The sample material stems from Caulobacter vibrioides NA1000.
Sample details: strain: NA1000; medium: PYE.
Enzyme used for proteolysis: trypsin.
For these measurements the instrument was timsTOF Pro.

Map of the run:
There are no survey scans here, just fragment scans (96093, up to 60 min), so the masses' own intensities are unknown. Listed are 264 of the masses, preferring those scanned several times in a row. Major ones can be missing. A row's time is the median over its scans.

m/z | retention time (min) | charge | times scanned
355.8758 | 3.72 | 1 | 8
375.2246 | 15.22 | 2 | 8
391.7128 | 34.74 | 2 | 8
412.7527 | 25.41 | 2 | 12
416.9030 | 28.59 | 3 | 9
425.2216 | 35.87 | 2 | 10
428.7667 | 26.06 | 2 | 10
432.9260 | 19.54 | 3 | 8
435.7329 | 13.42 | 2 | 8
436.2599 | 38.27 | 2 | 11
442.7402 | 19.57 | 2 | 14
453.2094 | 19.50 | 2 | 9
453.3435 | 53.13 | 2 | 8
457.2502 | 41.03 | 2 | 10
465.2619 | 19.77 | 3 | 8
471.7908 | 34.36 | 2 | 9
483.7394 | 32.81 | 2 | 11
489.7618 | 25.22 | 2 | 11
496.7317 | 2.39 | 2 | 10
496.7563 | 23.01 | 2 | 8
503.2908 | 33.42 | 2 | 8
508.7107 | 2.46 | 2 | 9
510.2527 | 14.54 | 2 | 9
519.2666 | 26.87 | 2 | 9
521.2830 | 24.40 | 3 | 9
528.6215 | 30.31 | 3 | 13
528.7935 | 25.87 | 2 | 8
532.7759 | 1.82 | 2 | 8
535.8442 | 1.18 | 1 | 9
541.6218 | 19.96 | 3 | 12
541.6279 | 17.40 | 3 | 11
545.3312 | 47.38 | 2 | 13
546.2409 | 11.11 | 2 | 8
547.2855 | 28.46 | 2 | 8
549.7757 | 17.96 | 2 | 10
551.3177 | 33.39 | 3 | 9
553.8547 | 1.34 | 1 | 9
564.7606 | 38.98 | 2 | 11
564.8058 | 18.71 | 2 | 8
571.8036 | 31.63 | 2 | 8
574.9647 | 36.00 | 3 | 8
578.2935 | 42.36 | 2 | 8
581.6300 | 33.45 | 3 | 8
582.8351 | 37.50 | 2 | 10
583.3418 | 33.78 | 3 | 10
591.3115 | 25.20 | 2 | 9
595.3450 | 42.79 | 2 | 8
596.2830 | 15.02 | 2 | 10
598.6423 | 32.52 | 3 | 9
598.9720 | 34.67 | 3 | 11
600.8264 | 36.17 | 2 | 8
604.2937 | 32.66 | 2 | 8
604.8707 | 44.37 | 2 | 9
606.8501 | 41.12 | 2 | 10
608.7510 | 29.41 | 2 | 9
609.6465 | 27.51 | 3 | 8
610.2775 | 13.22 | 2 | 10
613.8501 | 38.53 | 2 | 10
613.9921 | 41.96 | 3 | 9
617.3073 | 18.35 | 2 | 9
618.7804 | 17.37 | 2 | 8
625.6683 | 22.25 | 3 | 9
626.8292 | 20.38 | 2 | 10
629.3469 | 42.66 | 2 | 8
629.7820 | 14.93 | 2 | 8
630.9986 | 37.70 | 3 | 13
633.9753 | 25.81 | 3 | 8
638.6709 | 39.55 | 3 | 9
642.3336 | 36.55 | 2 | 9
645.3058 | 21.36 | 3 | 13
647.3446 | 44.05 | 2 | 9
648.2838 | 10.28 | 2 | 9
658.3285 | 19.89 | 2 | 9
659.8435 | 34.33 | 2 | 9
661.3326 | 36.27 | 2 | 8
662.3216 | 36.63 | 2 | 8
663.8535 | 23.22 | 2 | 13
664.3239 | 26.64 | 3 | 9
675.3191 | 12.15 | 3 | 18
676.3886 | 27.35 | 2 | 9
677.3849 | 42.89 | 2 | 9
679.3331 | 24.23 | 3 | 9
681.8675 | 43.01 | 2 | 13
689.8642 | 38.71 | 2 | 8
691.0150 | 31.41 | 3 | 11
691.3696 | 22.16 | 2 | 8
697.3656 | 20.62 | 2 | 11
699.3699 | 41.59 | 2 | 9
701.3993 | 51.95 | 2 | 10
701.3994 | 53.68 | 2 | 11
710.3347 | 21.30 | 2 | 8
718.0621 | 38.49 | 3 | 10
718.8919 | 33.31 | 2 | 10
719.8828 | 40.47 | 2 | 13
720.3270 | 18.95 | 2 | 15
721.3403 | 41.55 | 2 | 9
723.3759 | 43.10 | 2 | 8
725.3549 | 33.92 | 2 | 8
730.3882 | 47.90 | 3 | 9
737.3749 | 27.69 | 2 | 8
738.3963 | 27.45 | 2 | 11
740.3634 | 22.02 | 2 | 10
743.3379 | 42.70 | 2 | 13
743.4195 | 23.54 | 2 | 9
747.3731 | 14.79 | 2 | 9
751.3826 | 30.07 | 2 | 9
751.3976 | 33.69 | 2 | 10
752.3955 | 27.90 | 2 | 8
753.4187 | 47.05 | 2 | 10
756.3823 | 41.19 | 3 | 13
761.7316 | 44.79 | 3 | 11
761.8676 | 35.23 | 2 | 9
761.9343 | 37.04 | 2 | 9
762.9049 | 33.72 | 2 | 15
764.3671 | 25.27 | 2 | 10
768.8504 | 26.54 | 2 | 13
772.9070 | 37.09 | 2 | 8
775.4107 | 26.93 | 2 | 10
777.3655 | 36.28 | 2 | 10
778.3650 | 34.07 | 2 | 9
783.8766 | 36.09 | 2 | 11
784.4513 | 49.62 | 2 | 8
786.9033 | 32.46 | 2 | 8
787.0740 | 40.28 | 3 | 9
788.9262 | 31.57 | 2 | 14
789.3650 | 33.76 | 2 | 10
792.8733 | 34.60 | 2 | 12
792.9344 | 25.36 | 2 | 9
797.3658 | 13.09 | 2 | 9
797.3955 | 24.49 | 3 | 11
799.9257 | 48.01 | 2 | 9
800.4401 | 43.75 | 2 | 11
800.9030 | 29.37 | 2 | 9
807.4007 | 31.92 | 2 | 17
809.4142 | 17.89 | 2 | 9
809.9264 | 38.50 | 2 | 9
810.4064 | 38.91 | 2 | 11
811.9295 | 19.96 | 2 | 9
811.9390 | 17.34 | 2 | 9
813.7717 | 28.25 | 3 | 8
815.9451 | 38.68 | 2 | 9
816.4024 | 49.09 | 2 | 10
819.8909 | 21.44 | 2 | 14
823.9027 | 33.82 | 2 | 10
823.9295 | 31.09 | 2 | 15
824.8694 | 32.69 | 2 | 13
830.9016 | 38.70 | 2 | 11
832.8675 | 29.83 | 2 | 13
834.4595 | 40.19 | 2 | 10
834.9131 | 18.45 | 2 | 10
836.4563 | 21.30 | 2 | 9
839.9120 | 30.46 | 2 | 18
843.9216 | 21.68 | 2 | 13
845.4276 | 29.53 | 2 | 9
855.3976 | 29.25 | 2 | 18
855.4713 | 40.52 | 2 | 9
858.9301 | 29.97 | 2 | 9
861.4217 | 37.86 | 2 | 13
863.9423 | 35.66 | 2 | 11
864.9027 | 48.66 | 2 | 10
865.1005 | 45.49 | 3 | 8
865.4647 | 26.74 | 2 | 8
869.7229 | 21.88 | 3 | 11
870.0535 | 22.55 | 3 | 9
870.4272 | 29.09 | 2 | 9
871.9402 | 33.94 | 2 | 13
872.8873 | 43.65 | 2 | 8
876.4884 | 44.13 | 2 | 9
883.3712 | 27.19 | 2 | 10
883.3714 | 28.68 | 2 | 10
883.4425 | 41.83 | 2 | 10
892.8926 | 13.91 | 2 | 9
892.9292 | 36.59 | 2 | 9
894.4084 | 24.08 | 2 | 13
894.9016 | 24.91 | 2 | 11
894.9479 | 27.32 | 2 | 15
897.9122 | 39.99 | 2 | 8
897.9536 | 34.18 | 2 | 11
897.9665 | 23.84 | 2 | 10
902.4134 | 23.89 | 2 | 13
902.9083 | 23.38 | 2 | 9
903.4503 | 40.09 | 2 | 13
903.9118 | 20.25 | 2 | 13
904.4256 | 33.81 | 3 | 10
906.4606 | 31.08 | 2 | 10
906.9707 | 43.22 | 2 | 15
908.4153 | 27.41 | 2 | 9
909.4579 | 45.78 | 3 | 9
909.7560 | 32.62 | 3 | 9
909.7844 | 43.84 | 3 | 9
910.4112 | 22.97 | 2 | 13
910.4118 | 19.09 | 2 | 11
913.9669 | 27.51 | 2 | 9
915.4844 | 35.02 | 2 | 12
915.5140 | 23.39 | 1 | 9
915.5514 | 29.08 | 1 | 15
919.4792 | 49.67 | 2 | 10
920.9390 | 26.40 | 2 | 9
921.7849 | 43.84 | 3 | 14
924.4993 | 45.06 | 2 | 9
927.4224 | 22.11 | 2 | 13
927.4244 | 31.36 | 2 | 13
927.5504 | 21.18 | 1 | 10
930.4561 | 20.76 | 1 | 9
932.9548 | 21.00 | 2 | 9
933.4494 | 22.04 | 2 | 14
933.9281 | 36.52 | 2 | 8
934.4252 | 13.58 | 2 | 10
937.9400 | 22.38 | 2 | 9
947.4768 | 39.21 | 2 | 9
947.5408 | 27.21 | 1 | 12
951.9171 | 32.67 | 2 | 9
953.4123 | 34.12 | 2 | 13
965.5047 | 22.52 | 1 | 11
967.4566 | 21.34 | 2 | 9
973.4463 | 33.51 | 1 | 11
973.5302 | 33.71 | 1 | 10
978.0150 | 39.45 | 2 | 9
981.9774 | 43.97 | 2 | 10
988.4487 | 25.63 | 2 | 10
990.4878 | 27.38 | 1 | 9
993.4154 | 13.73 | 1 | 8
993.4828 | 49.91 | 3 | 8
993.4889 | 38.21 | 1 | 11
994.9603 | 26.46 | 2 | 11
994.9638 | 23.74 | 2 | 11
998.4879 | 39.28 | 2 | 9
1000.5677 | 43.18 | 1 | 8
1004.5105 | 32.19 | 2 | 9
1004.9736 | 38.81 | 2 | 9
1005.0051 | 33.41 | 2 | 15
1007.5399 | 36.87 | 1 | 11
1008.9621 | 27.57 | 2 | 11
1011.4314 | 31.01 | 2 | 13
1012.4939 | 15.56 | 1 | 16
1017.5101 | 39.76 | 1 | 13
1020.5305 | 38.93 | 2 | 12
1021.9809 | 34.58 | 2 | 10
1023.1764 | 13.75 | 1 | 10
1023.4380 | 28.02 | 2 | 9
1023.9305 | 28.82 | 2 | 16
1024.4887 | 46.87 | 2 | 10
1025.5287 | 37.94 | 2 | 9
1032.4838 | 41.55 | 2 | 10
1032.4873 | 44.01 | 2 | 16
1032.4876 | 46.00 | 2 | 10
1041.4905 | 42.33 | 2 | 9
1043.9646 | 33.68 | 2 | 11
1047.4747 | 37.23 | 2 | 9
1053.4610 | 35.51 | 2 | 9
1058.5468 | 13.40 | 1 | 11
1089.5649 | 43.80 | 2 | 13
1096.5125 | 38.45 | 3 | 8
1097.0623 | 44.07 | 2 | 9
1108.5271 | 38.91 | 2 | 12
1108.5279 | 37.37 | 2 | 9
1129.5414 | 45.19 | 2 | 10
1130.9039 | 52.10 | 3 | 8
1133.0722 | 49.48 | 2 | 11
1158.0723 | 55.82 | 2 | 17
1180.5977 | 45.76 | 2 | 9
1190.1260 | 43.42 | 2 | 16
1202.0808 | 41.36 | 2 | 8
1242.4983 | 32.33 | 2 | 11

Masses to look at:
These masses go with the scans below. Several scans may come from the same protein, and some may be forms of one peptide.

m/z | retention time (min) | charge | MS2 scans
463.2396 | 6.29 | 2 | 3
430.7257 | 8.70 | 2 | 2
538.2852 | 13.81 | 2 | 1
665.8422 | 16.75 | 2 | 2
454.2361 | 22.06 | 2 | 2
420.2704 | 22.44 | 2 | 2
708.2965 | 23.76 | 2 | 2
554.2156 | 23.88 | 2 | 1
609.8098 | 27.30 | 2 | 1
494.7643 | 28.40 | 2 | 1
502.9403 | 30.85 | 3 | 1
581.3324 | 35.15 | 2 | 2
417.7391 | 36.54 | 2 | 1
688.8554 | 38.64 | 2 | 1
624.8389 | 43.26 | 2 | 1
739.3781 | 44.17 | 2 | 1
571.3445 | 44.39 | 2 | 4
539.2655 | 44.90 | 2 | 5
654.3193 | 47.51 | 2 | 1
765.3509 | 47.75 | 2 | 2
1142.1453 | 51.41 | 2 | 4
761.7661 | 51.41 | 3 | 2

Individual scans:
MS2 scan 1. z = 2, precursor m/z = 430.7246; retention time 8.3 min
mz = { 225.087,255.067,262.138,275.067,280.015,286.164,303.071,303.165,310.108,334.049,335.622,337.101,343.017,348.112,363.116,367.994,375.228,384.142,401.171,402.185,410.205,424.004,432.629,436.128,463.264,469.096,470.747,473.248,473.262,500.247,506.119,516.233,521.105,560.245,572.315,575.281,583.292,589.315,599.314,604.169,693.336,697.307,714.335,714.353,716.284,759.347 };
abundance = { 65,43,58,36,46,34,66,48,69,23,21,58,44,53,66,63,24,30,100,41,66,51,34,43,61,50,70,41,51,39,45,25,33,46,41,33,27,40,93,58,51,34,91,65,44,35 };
Fragment assignments: y2 +DK 262.138, y5 +EVV 589.315, b3 +RDE 401.171, b4 +V 500.247, b5 +V 599.314, b6 +D 714.335, b3-NH3 384.142, b6-NH3 697.307
Best match: RDEVVDK
Probability correct: 0.95
Source protein: Putative pre-16S rRNA nuclease (CCNA_02521, B8GZJ7)

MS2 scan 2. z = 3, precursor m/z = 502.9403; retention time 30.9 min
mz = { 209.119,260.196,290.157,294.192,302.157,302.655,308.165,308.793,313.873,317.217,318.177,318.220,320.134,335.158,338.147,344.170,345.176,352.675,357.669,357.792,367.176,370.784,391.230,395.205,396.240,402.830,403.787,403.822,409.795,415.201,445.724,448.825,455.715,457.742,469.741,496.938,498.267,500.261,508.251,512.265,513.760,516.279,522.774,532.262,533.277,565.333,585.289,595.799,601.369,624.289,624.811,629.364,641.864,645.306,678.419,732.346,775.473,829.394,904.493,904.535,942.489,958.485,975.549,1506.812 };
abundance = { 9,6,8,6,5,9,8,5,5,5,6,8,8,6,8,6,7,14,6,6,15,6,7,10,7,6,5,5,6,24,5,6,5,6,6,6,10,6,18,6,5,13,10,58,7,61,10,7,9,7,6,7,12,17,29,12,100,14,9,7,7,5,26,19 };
Fragment assignments: y2 +LK 260.196, y3 +G 317.217, y5 +TF 565.333, y6 +I 678.419, y7 +P 775.473, y9 +AE 975.549, y12^2 +GIH 641.864, b4 395.205, b5 +H 532.262, b6^2 +A 302.157, b7 +E 732.346, b8 +P 829.394, b8^2 415.201, b9 +I 942.489, b11^2 +TF 595.799, b6-H2O 585.289, b7-H2O^2 357.669, precursor-H2O^3 496.938, precursor 1506.812, HAE-H2O internal 320.134, HAE internal 338.147, PITFG internal 516.279, PITFGL internal 629.364
Best match: SHGIHAEPITFGLK
Probability correct: 0.99
Source protein: Adenylosuccinate lyase (CCNA_02572, A0A0H3CCG5)

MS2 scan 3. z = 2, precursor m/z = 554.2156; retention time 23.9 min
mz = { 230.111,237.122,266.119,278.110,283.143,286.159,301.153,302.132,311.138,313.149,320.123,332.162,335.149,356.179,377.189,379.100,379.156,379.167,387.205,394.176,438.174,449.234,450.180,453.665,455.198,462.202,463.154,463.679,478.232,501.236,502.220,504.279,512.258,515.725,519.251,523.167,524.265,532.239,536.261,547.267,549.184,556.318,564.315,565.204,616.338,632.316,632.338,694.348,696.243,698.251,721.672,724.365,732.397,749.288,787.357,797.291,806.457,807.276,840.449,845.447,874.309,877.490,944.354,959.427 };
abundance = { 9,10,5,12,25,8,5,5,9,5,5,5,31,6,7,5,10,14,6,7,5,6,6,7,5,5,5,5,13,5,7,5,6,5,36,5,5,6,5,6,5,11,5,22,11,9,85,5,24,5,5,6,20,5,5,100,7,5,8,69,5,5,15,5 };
Fragment assignments: y2 +C(+57.02)R 335.149, y3 +D 450.180, y4 +D 565.204, y5 +M 696.243, y6 +T 797.291, y7 +F 944.354, b2 +YF 311.138, y7-H2O^2 463.679, b3-H2O 394.176, a2 283.143
Best match: YFTMDDC(+57.02)R
Probability correct: 0.99
Source protein: Pyrimidine monooxygenase RutA (rutA, B8H1Q4)

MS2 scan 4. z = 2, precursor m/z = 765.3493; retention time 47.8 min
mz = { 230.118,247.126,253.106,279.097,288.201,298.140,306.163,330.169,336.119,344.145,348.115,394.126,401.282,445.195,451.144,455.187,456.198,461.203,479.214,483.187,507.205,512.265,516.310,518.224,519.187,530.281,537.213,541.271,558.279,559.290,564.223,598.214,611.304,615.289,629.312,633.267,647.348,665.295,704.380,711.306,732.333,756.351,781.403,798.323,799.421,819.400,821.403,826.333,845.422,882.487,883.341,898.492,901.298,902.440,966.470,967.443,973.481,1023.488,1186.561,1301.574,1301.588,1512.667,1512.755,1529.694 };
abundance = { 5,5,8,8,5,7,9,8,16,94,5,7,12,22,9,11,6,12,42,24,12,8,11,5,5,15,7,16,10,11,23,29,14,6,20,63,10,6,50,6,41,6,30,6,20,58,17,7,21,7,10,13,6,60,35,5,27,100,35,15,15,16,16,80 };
Fragment assignments: y2 +IR 288.201, y3 +L 401.282, y4 +D 516.310, y5 +M 647.348, y6 +G 704.380, y7 +D 819.400, y8 +F 966.470, y9 +G 1023.488, y10 +Y 1186.561, y11 +D 1301.588, b3 +LDD 344.145, b4 +Y 507.205, b5 +G 564.223, b6 +F 711.306, b7 +D 826.333, b8 +G 883.341, a4 479.214, a7 798.323, precursor-H2O^2 756.351, precursor 1529.694, DYG internal 336.119, DDY internal 394.126, DDYG internal 451.144, DYGF internal 483.187
Best match: LDDYGFDGMDLIR
Probability correct: 0.99
Source protein: Probable transaldolase (tal, B8H6D3)
Likely also present: SIEDLAGLVPDDMR, 2+, precursor 765.88. Ions: b5 558.279, b6 629.312, y5 633.267, y6 732.333, b8 799.421, y8 902.440

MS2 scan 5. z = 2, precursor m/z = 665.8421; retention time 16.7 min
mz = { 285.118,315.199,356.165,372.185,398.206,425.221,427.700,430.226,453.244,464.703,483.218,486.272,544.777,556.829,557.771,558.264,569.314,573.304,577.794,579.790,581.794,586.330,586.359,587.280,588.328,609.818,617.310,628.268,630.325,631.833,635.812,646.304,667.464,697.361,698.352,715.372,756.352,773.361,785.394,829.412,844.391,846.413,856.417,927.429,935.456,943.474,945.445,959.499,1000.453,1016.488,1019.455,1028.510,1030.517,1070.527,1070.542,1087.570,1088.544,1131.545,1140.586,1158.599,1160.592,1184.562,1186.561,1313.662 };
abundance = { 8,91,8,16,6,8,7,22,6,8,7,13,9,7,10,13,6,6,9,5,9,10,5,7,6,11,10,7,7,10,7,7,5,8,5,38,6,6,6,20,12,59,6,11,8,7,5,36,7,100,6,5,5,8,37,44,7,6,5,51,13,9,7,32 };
Fragment assignments: y3 +PAK 315.199, y4 +D 430.226, y5 +R 586.330, y6 +E 715.372, y7 +M 846.413, y8 +L 959.499, y9 +Q 1087.570, y10 +A 1158.599, y10^2 579.790, y11^2 +T 630.325, b4 372.185, b9 1016.488, b11 +PA 1184.562, y5-NH3 569.314, y6-H2O 697.361, y6-NH3 698.352, y9-NH3 1070.527, y10-H2O 1140.586
Best match: ATAQLMERDPAK
Probability correct: 0.99
Source protein: Transcription elongation factor GreB (greB, A0A0H3C8P2)

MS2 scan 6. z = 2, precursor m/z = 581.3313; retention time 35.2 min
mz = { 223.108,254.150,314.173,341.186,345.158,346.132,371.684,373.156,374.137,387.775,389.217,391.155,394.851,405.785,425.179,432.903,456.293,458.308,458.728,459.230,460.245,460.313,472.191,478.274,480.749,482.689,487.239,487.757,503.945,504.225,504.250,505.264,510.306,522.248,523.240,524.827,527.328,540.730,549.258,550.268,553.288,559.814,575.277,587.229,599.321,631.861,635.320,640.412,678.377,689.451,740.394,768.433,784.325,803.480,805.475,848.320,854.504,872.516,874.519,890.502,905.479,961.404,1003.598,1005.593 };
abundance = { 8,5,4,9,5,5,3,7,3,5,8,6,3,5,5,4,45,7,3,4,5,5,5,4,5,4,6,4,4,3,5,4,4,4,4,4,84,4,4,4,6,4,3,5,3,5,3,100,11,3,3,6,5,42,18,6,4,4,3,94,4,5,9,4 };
Fragment assignments: y4 456.293, y5 +A 527.328, y6 +I 640.412, y7 +Y 803.480, y8 +S 890.502, y9 +I 1003.598, b5 522.248, y5-NH3 510.306, y8-H2O 872.516, b3-H2O 254.150, b4-H2O 341.186, b5-H2O 504.250
Best match: GTISYIAPIAR
Probability correct: 0.99
Source protein: Transcription elongation factor GreB (greB, A0A0H3C8P2)

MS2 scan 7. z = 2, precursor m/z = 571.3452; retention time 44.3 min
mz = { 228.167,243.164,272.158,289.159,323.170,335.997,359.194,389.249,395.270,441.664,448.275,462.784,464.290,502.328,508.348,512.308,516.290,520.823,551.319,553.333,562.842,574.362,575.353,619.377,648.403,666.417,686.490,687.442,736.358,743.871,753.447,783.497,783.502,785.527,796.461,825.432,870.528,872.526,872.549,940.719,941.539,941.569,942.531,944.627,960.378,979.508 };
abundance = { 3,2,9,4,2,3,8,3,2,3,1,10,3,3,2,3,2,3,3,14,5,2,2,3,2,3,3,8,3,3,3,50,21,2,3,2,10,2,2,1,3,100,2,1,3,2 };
Fragment assignments: y4 502.328, y7 +PLA 783.497, y8 +S 870.528, y9 +A 941.569, y10^2 +V 520.823, b3 +TVA 272.158, b4 +S 359.194, b8 753.447, y10-NH3^2 512.308, b6-H2O 551.319, precursor-NH3^2 562.842, PLALI internal 508.348
Best match: TVASPLALIEK
Probability correct: 0.99
Source protein: Putative pre-16S rRNA nuclease (CCNA_02521, B8GZJ7)

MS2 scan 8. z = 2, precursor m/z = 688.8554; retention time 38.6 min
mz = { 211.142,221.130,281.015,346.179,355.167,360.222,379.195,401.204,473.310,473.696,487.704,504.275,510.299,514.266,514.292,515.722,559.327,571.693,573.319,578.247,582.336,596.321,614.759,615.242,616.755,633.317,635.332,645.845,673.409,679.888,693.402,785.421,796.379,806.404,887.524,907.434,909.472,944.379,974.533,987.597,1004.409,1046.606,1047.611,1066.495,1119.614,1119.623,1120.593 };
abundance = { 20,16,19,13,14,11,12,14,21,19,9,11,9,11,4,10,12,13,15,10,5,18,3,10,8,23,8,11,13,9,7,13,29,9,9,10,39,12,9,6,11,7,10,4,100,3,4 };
Fragment assignments: y4 504.275, y5 +E 633.317, y6 +Y 796.379, y7 +L 909.472, y9 +PL 1119.614, b4 355.167
Best match: ADAPLLYETDLR
Probability correct: 0.99
Source protein: histidine kinase (CCNA_01846, A0A0H3C988)

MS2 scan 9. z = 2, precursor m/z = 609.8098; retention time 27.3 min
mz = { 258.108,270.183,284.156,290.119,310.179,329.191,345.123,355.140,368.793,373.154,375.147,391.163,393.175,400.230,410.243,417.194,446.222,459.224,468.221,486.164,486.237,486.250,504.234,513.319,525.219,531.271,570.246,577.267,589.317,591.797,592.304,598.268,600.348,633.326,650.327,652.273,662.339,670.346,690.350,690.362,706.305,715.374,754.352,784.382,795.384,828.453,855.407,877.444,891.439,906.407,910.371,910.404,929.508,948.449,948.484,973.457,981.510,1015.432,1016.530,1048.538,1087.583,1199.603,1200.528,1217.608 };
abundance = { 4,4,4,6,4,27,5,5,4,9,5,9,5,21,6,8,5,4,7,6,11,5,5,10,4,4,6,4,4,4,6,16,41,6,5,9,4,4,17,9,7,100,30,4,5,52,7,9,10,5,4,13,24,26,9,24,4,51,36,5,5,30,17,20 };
Fragment assignments: y3 +PGR 329.191, y4 +A 400.230, y5 +I 513.319, y6 +S 600.348, y7 +D 715.374, y8 +I 828.453, y9 +T 929.508, y10 +S 1016.530, y11 +A 1087.583, b3 +MAS 290.119, b4 +T 391.163, b7 +IDS 706.305, b4-H2O 373.154, b5-H2O 486.237
Best match: MASTIDSIAPGR
Probability correct: 0.99
Source protein: Pyrimidine monooxygenase RutA (rutA, B8H1Q4)
Likely also present: TTC(+57.02)TGVEM(+15.99)FR, 2+, precursor 609.27. Ions: y4 598.268, y6 754.352, y7 855.407, y8 1015.432

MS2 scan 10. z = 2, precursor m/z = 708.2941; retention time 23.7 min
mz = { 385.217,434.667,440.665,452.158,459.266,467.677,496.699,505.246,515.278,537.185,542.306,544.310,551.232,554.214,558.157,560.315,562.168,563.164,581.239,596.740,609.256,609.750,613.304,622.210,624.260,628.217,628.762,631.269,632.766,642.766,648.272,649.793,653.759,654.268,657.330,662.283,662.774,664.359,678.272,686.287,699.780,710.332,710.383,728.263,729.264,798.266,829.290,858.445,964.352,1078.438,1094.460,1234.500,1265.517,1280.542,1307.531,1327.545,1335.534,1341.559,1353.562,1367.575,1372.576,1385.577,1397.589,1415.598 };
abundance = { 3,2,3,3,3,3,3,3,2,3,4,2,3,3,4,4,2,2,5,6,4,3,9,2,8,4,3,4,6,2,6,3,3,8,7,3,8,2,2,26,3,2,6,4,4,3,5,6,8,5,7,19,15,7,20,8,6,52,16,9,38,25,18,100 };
Fragment assignments: none made
Best match: unassigned

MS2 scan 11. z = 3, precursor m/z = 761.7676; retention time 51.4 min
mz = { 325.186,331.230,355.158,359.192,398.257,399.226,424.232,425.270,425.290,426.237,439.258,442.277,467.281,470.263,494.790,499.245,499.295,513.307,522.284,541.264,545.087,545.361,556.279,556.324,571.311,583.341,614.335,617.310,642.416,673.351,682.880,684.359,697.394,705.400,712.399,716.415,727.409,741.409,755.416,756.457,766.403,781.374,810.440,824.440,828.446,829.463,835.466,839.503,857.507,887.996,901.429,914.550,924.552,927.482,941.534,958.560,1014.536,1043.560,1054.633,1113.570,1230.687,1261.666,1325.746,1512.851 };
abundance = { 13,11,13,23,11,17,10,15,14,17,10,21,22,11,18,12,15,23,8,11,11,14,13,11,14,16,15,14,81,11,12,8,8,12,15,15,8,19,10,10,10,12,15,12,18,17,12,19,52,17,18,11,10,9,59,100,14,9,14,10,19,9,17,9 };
Fragment assignments: y3 +IAK 331.230, y5 +TL 545.361, y6 +P 642.416, y7 +N 756.457, y8 +T 857.507, y9 +T 958.560, y15 1512.851, b4 399.226, b6 +LA 583.341, b9 +STG 828.446, b10 +L 941.534, b11 +I 1054.633, b14 +DGV 1325.746, y8-H2O 839.503, b9-H2O 810.440, STGL internal 359.192, NPTL internal 426.237
Best match: VIADLASTGLIDGVTTNPTLIAK
Probability correct: 0.99
Source protein: Probable transaldolase (tal, B8H6D3)

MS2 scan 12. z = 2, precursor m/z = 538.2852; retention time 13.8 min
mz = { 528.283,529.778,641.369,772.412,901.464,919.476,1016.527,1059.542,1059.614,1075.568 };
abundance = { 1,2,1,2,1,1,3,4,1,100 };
Fragment assignments: y8 919.476, b5 528.283, b6 +L 641.369, b7 +M 772.412, b8 +E 901.464, precursor-NH3^2 529.778, precursor 1075.568
Best match: RATAQLMER
Probability correct: 0.90
Source protein: Transcription elongation factor GreB (greB, A0A0H3C8P2)

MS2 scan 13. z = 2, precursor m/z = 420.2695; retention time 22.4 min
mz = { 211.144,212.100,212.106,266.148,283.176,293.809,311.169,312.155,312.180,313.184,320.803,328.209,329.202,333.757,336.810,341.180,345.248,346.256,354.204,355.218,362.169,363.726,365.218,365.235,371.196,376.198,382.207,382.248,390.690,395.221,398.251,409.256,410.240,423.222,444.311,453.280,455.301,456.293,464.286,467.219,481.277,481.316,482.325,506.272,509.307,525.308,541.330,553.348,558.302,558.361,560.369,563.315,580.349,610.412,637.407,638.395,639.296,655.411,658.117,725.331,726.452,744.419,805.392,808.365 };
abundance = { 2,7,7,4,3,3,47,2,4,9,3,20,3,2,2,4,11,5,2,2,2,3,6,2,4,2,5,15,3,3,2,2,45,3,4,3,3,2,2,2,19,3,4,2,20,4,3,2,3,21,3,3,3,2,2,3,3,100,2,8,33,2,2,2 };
Fragment assignments: y3 +VVK 345.248, y4 +V 444.311, y5 +N 558.361, y6 +P 655.411, y6^2 328.209, y7 +A 726.452, y7^2 363.726, y5-NH3 541.330, y6-NH3 638.395, y7-NH3^2 355.218, PNV internal 311.169, NVV internal 313.184, APNV internal 382.207, PNVV internal 410.240, PNVVV internal 509.307
Best match: IAPNVVVK
Probability correct: 0.98
Source protein: Probable transaldolase (tal, B8H6D3)

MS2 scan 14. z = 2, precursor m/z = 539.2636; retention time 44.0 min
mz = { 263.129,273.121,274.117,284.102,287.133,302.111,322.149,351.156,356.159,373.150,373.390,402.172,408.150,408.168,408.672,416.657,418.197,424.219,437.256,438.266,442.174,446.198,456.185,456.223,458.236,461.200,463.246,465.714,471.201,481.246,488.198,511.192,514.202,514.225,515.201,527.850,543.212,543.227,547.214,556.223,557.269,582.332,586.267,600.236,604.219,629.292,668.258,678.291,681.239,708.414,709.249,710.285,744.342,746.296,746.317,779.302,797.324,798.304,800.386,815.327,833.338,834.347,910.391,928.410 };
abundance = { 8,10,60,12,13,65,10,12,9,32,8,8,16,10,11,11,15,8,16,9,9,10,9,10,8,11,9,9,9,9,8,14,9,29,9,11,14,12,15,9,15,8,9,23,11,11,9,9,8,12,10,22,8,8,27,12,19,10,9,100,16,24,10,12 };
Fragment assignments: b2 +DW 302.111, b3 +A 373.150, b7 746.317, b8 +S 833.338, b2-H2O 284.102, b4-H2O 442.174, b5-H2O 543.227, b6-H2O 600.236, b8-H2O 815.327, b9-H2O 928.410, a2 274.117, GQS internal 273.121, TGQ internal 287.133
Best match: DWASTGQSIL
Probability correct: 0.90
Source protein: Probable transaldolase (tal, B8H6D3)

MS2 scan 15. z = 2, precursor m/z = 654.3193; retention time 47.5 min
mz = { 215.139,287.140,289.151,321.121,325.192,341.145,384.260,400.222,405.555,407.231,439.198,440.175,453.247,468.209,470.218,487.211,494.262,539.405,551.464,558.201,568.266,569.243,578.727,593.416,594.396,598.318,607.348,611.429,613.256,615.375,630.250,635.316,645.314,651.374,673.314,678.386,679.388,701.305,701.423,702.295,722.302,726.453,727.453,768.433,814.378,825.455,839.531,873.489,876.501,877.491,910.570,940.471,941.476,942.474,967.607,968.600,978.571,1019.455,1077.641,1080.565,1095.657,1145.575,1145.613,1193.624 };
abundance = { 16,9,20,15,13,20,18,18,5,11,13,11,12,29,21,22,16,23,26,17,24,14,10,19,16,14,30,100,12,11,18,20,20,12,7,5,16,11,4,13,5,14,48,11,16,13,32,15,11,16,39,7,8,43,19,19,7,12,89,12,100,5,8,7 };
Fragment assignments: y3 +M(+15.99)IK 407.231, y4 +S 494.262, y5 +L 607.348, y6 +A 678.386, y7 +F 825.455, y8 +D 940.471, b5 630.250, b7 +AL 814.378, y10-CH4SO 1080.565, precursor-H2O^2 645.314, y8 isotope 941.476
Best match: YGFDFALSM(+15.99)IK
Probability correct: 0.90
Source protein: Pyrimidine monooxygenase RutA (rutA, B8H1Q4)

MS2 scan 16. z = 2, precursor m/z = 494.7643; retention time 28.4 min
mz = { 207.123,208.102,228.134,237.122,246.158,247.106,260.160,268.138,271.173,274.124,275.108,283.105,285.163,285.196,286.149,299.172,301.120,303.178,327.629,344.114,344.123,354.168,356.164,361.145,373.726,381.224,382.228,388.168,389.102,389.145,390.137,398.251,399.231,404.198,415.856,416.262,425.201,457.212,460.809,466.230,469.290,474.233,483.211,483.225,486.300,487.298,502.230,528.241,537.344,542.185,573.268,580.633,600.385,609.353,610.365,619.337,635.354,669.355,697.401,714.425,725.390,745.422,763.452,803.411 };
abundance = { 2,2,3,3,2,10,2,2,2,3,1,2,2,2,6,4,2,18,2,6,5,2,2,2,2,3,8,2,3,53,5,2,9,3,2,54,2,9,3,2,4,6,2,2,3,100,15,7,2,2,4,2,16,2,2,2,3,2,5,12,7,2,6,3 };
Fragment assignments: none made
Best match: no confident match

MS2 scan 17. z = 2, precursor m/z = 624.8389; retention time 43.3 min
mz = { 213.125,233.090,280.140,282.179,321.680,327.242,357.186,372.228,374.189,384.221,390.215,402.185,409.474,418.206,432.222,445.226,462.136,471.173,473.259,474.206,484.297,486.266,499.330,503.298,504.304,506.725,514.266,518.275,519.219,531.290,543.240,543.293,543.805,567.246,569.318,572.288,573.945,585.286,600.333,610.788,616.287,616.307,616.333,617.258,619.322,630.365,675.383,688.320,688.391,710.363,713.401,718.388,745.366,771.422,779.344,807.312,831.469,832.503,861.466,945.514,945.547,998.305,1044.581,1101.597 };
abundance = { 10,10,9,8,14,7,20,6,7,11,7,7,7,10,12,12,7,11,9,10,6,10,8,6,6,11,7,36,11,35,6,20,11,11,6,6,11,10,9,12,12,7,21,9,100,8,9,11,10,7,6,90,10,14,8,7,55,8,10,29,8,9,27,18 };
Fragment assignments: y4 518.275, y5 +T 619.322, y6 +V 718.388, y7 +L 831.469, y8 +N 945.514, y8^2 473.259, y9 +V 1044.581, y10 +G 1101.597, b4 418.206, b5 +L 531.290, b6 +V 630.365, b5-NH3 514.266, b7-H2O 713.401, a4 390.215, a5 503.298, precursor-NH3^2 616.333, GVNL internal 384.221
Best match: FGVNLVTGWQK
Probability correct: 0.99
Source protein: Pyrimidine monooxygenase RutA (rutA, B8H1Q4)

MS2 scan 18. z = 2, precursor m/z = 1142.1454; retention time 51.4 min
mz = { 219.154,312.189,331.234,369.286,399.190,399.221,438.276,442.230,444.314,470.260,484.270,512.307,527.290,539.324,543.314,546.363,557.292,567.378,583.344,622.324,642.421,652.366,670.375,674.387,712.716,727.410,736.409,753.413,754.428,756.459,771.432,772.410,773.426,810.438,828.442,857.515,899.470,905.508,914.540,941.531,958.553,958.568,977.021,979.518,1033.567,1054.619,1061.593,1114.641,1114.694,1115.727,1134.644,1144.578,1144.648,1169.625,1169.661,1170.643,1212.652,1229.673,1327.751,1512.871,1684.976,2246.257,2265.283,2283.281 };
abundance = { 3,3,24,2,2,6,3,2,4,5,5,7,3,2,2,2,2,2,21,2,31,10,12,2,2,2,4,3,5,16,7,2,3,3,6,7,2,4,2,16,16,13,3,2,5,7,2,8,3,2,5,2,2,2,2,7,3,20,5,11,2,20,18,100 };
Same neutral mass as scan 11, in a different charge state and at about the same time. Shared peaks include that scan's b10, b11, y3, y6, y7, y8, y9 and y15.
Fragment assignments: y3 +IAK 331.234, y4 +L 444.314, y6 +PT 642.421, y7 +N 756.459, y8 +T 857.515, y9 +T 958.553, y11 +GV 1114.641, y12 +D 1229.673, y15 +GLI 1512.871, b4 399.221, b5 +L 512.307, b6 +A 583.344, b7 +S 670.375, b8 +T 771.432, b9 +G 828.442, b10 +L 941.531, b11 +I 1054.619, b12 +D 1169.625, y12-NH3 1212.652, b7-H2O 652.366, b8-H2O 753.413, b9-H2O 810.438, precursor 2283.281, PTL internal 312.189
Best match: VIADLASTGLIDGVTTNPTLIAK
Probability correct: 0.99
Source protein: Probable transaldolase (tal, B8H6D3)

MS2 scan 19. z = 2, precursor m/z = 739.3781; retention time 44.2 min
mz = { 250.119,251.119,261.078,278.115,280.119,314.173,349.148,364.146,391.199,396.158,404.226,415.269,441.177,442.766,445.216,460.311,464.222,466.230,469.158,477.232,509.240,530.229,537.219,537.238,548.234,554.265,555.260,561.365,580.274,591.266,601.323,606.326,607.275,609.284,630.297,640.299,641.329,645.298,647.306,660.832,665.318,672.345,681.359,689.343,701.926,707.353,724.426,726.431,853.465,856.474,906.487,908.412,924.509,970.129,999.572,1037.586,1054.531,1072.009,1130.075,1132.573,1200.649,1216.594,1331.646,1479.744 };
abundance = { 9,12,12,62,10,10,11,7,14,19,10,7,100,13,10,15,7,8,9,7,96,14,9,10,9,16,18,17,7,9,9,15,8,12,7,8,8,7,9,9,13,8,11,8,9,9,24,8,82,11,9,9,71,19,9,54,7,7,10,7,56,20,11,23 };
Fragment assignments: y4 460.311, y5 +T 561.365, y6 +Y 724.426, y7 +E 853.465, y8 +A 924.509, y9 +L 1037.586, y10 +Y 1200.649, b2 +YN 278.115, b3 +Y 441.177, b4 +L 554.265, b11 1331.646, y8-H2O 906.487, b4-NH3 537.238, a2 250.119, LAE internal 314.173, NYL internal 391.199, YLAE internal 477.232
Best match: YNYLAEYTTVLK
Probability correct: 0.99
Source protein: Pyrimidine monooxygenase RutA (rutA, B8H1Q4)

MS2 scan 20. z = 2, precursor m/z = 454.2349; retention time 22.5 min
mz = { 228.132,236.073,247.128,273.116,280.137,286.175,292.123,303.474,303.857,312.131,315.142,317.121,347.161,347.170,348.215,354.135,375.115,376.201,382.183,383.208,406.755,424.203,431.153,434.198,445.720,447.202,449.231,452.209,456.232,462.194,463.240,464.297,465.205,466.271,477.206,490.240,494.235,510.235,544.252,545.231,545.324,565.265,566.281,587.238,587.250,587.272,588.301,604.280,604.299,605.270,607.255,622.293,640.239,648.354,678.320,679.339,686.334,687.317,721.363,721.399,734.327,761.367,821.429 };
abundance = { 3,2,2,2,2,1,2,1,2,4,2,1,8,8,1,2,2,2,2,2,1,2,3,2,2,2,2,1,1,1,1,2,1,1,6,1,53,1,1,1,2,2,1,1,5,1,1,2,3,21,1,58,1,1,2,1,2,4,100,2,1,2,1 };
Fragment assignments: y3 +GDR 347.170, y4 +F 494.235, y5 +Q 622.293, y6 +V 721.363, b3 +SVV 286.175, y2-NH3 273.116, y4-NH3 477.206, y5-H2O 604.280, y5-NH3 605.270, precursor-NH3^2 445.720, VQ internal 228.132
Best match: SVVQFGDR
Probability correct: 0.99
Source protein: Transcription elongation factor GreB (greB, A0A0H3C8P2)

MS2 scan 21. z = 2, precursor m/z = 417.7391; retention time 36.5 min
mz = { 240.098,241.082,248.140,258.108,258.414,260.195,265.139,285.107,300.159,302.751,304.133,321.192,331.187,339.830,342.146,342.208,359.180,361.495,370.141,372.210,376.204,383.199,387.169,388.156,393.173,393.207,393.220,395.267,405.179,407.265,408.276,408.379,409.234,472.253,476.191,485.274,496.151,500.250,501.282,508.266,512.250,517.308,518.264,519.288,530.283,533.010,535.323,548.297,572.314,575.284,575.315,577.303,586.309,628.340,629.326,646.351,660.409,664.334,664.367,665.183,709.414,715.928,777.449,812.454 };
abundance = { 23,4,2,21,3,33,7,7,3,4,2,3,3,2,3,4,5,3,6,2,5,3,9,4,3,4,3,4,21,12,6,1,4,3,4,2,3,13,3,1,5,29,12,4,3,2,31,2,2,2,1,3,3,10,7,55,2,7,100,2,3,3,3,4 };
Fragment assignments: y2 +LK 260.195, y3 +F 407.265, y4 +Q 535.323, y5 +E 664.367, y6 +L 777.449, b3 +GLE 300.159, b5 +QF 575.284, y5-H2O 646.351, precursor-NH3^2 409.234, EQ-H2O internal 240.098, EQ internal 258.108, EQF-H2O internal 387.169, EQF internal 405.179, LEQF internal 518.264
Best match: GLEQFLK
Probability correct: 0.98
Source protein: Probable transaldolase (tal, B8H6D3)

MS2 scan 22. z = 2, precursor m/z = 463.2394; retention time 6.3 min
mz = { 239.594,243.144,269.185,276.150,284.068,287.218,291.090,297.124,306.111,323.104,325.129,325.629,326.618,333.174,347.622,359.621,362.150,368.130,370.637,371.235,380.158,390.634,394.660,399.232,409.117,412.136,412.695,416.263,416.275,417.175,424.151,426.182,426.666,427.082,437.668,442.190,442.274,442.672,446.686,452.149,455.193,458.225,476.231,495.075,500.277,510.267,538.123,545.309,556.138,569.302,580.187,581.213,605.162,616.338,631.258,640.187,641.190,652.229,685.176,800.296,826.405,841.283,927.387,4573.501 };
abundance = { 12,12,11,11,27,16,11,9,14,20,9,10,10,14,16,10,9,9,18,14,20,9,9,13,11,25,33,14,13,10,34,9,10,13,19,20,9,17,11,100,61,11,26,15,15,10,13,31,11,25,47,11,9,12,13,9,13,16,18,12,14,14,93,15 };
Fragment assignments: y3 +ADK 333.174, y5 +HV 569.302, y7 +EQ 826.405, y5-H2O^2 276.150, b4-H2O 476.231
Best match: VEQHVADK
Probability correct: 0.90
Source protein: Adenylosuccinate lyase (CCNA_02572, A0A0H3CCG5)

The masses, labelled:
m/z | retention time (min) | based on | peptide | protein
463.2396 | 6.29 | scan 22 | VEQHVADK | Adenylosuccinate lyase (A0A0H3CCG5)
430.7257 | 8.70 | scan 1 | RDEVVDK | CCNA_02521
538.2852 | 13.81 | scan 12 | RATAQLMER | greB
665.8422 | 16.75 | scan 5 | ATAQLMERDPAK | greB
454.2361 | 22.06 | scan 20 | SVVQFGDR | greB
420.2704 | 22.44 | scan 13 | IAPNVVVK | tal
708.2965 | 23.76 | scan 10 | unassigned | -
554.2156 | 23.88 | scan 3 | YFTMDDC(+57.02)R | rutA
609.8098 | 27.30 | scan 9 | MASTIDSIAPGR | rutA
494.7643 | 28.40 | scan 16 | unassigned | -
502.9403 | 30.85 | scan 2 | SHGIHAEPITFGLK | Adenylosuccinate lyase (A0A0H3CCG5)
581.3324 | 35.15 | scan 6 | GTISYIAPIAR | greB
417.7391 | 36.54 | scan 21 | GLEQFLK | tal
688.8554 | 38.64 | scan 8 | ADAPLLYETDLR | histidine kinase (A0A0H3C988)
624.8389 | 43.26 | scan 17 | FGVNLVTGWQK | rutA
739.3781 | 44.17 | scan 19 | YNYLAEYTTVLK | rutA
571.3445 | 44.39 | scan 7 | TVASPLALIEK | CCNA_02521
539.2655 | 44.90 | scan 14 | DWASTGQSIL | tal
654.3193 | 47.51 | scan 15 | YGFDFALSM(+15.99)IK | rutA
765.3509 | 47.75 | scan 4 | LDDYGFDGMDLIR | tal
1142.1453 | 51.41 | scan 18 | VIADLASTGLIDGVTTNPTLIAK | tal
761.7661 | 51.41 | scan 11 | VIADLASTGLIDGVTTNPTLIAK | tal

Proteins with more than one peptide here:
- Scans 1 and 7: 2 peptides of Putative pre-16S rRNA nuclease (CCNA_02521, B8GZJ7). These scans cover residues 39-49 and 133-139 of its 156 residues.
- Scans 2 and 22: 2 peptides of Adenylosuccinate lyase (CCNA_02572, A0A0H3CCG5). These scans cover residues 143-156 and 197-204 of its 436 residues.
- Scans 3, 9, 15, 17 and 19: 5 peptides of Pyrimidine monooxygenase RutA (rutA, B8H1Q4). These scans cover residues 40-50, 100-122, 141-152 and 166-173 of its 354 residues.
- Scans 4, 11, 13, 14, 18 and 21: 5 peptides of Probable transaldolase (tal, B8H6D3). These scans cover residues 12-34, 76-83, 133-145 and 201-217 of its 217 residues.
- Scans 5, 6, 12 and 20: 4 peptides of Transcription elongation factor GreB (greB, A0A0H3C8P2). These scans cover residues 80-100 and 126-136 of its 160 residues.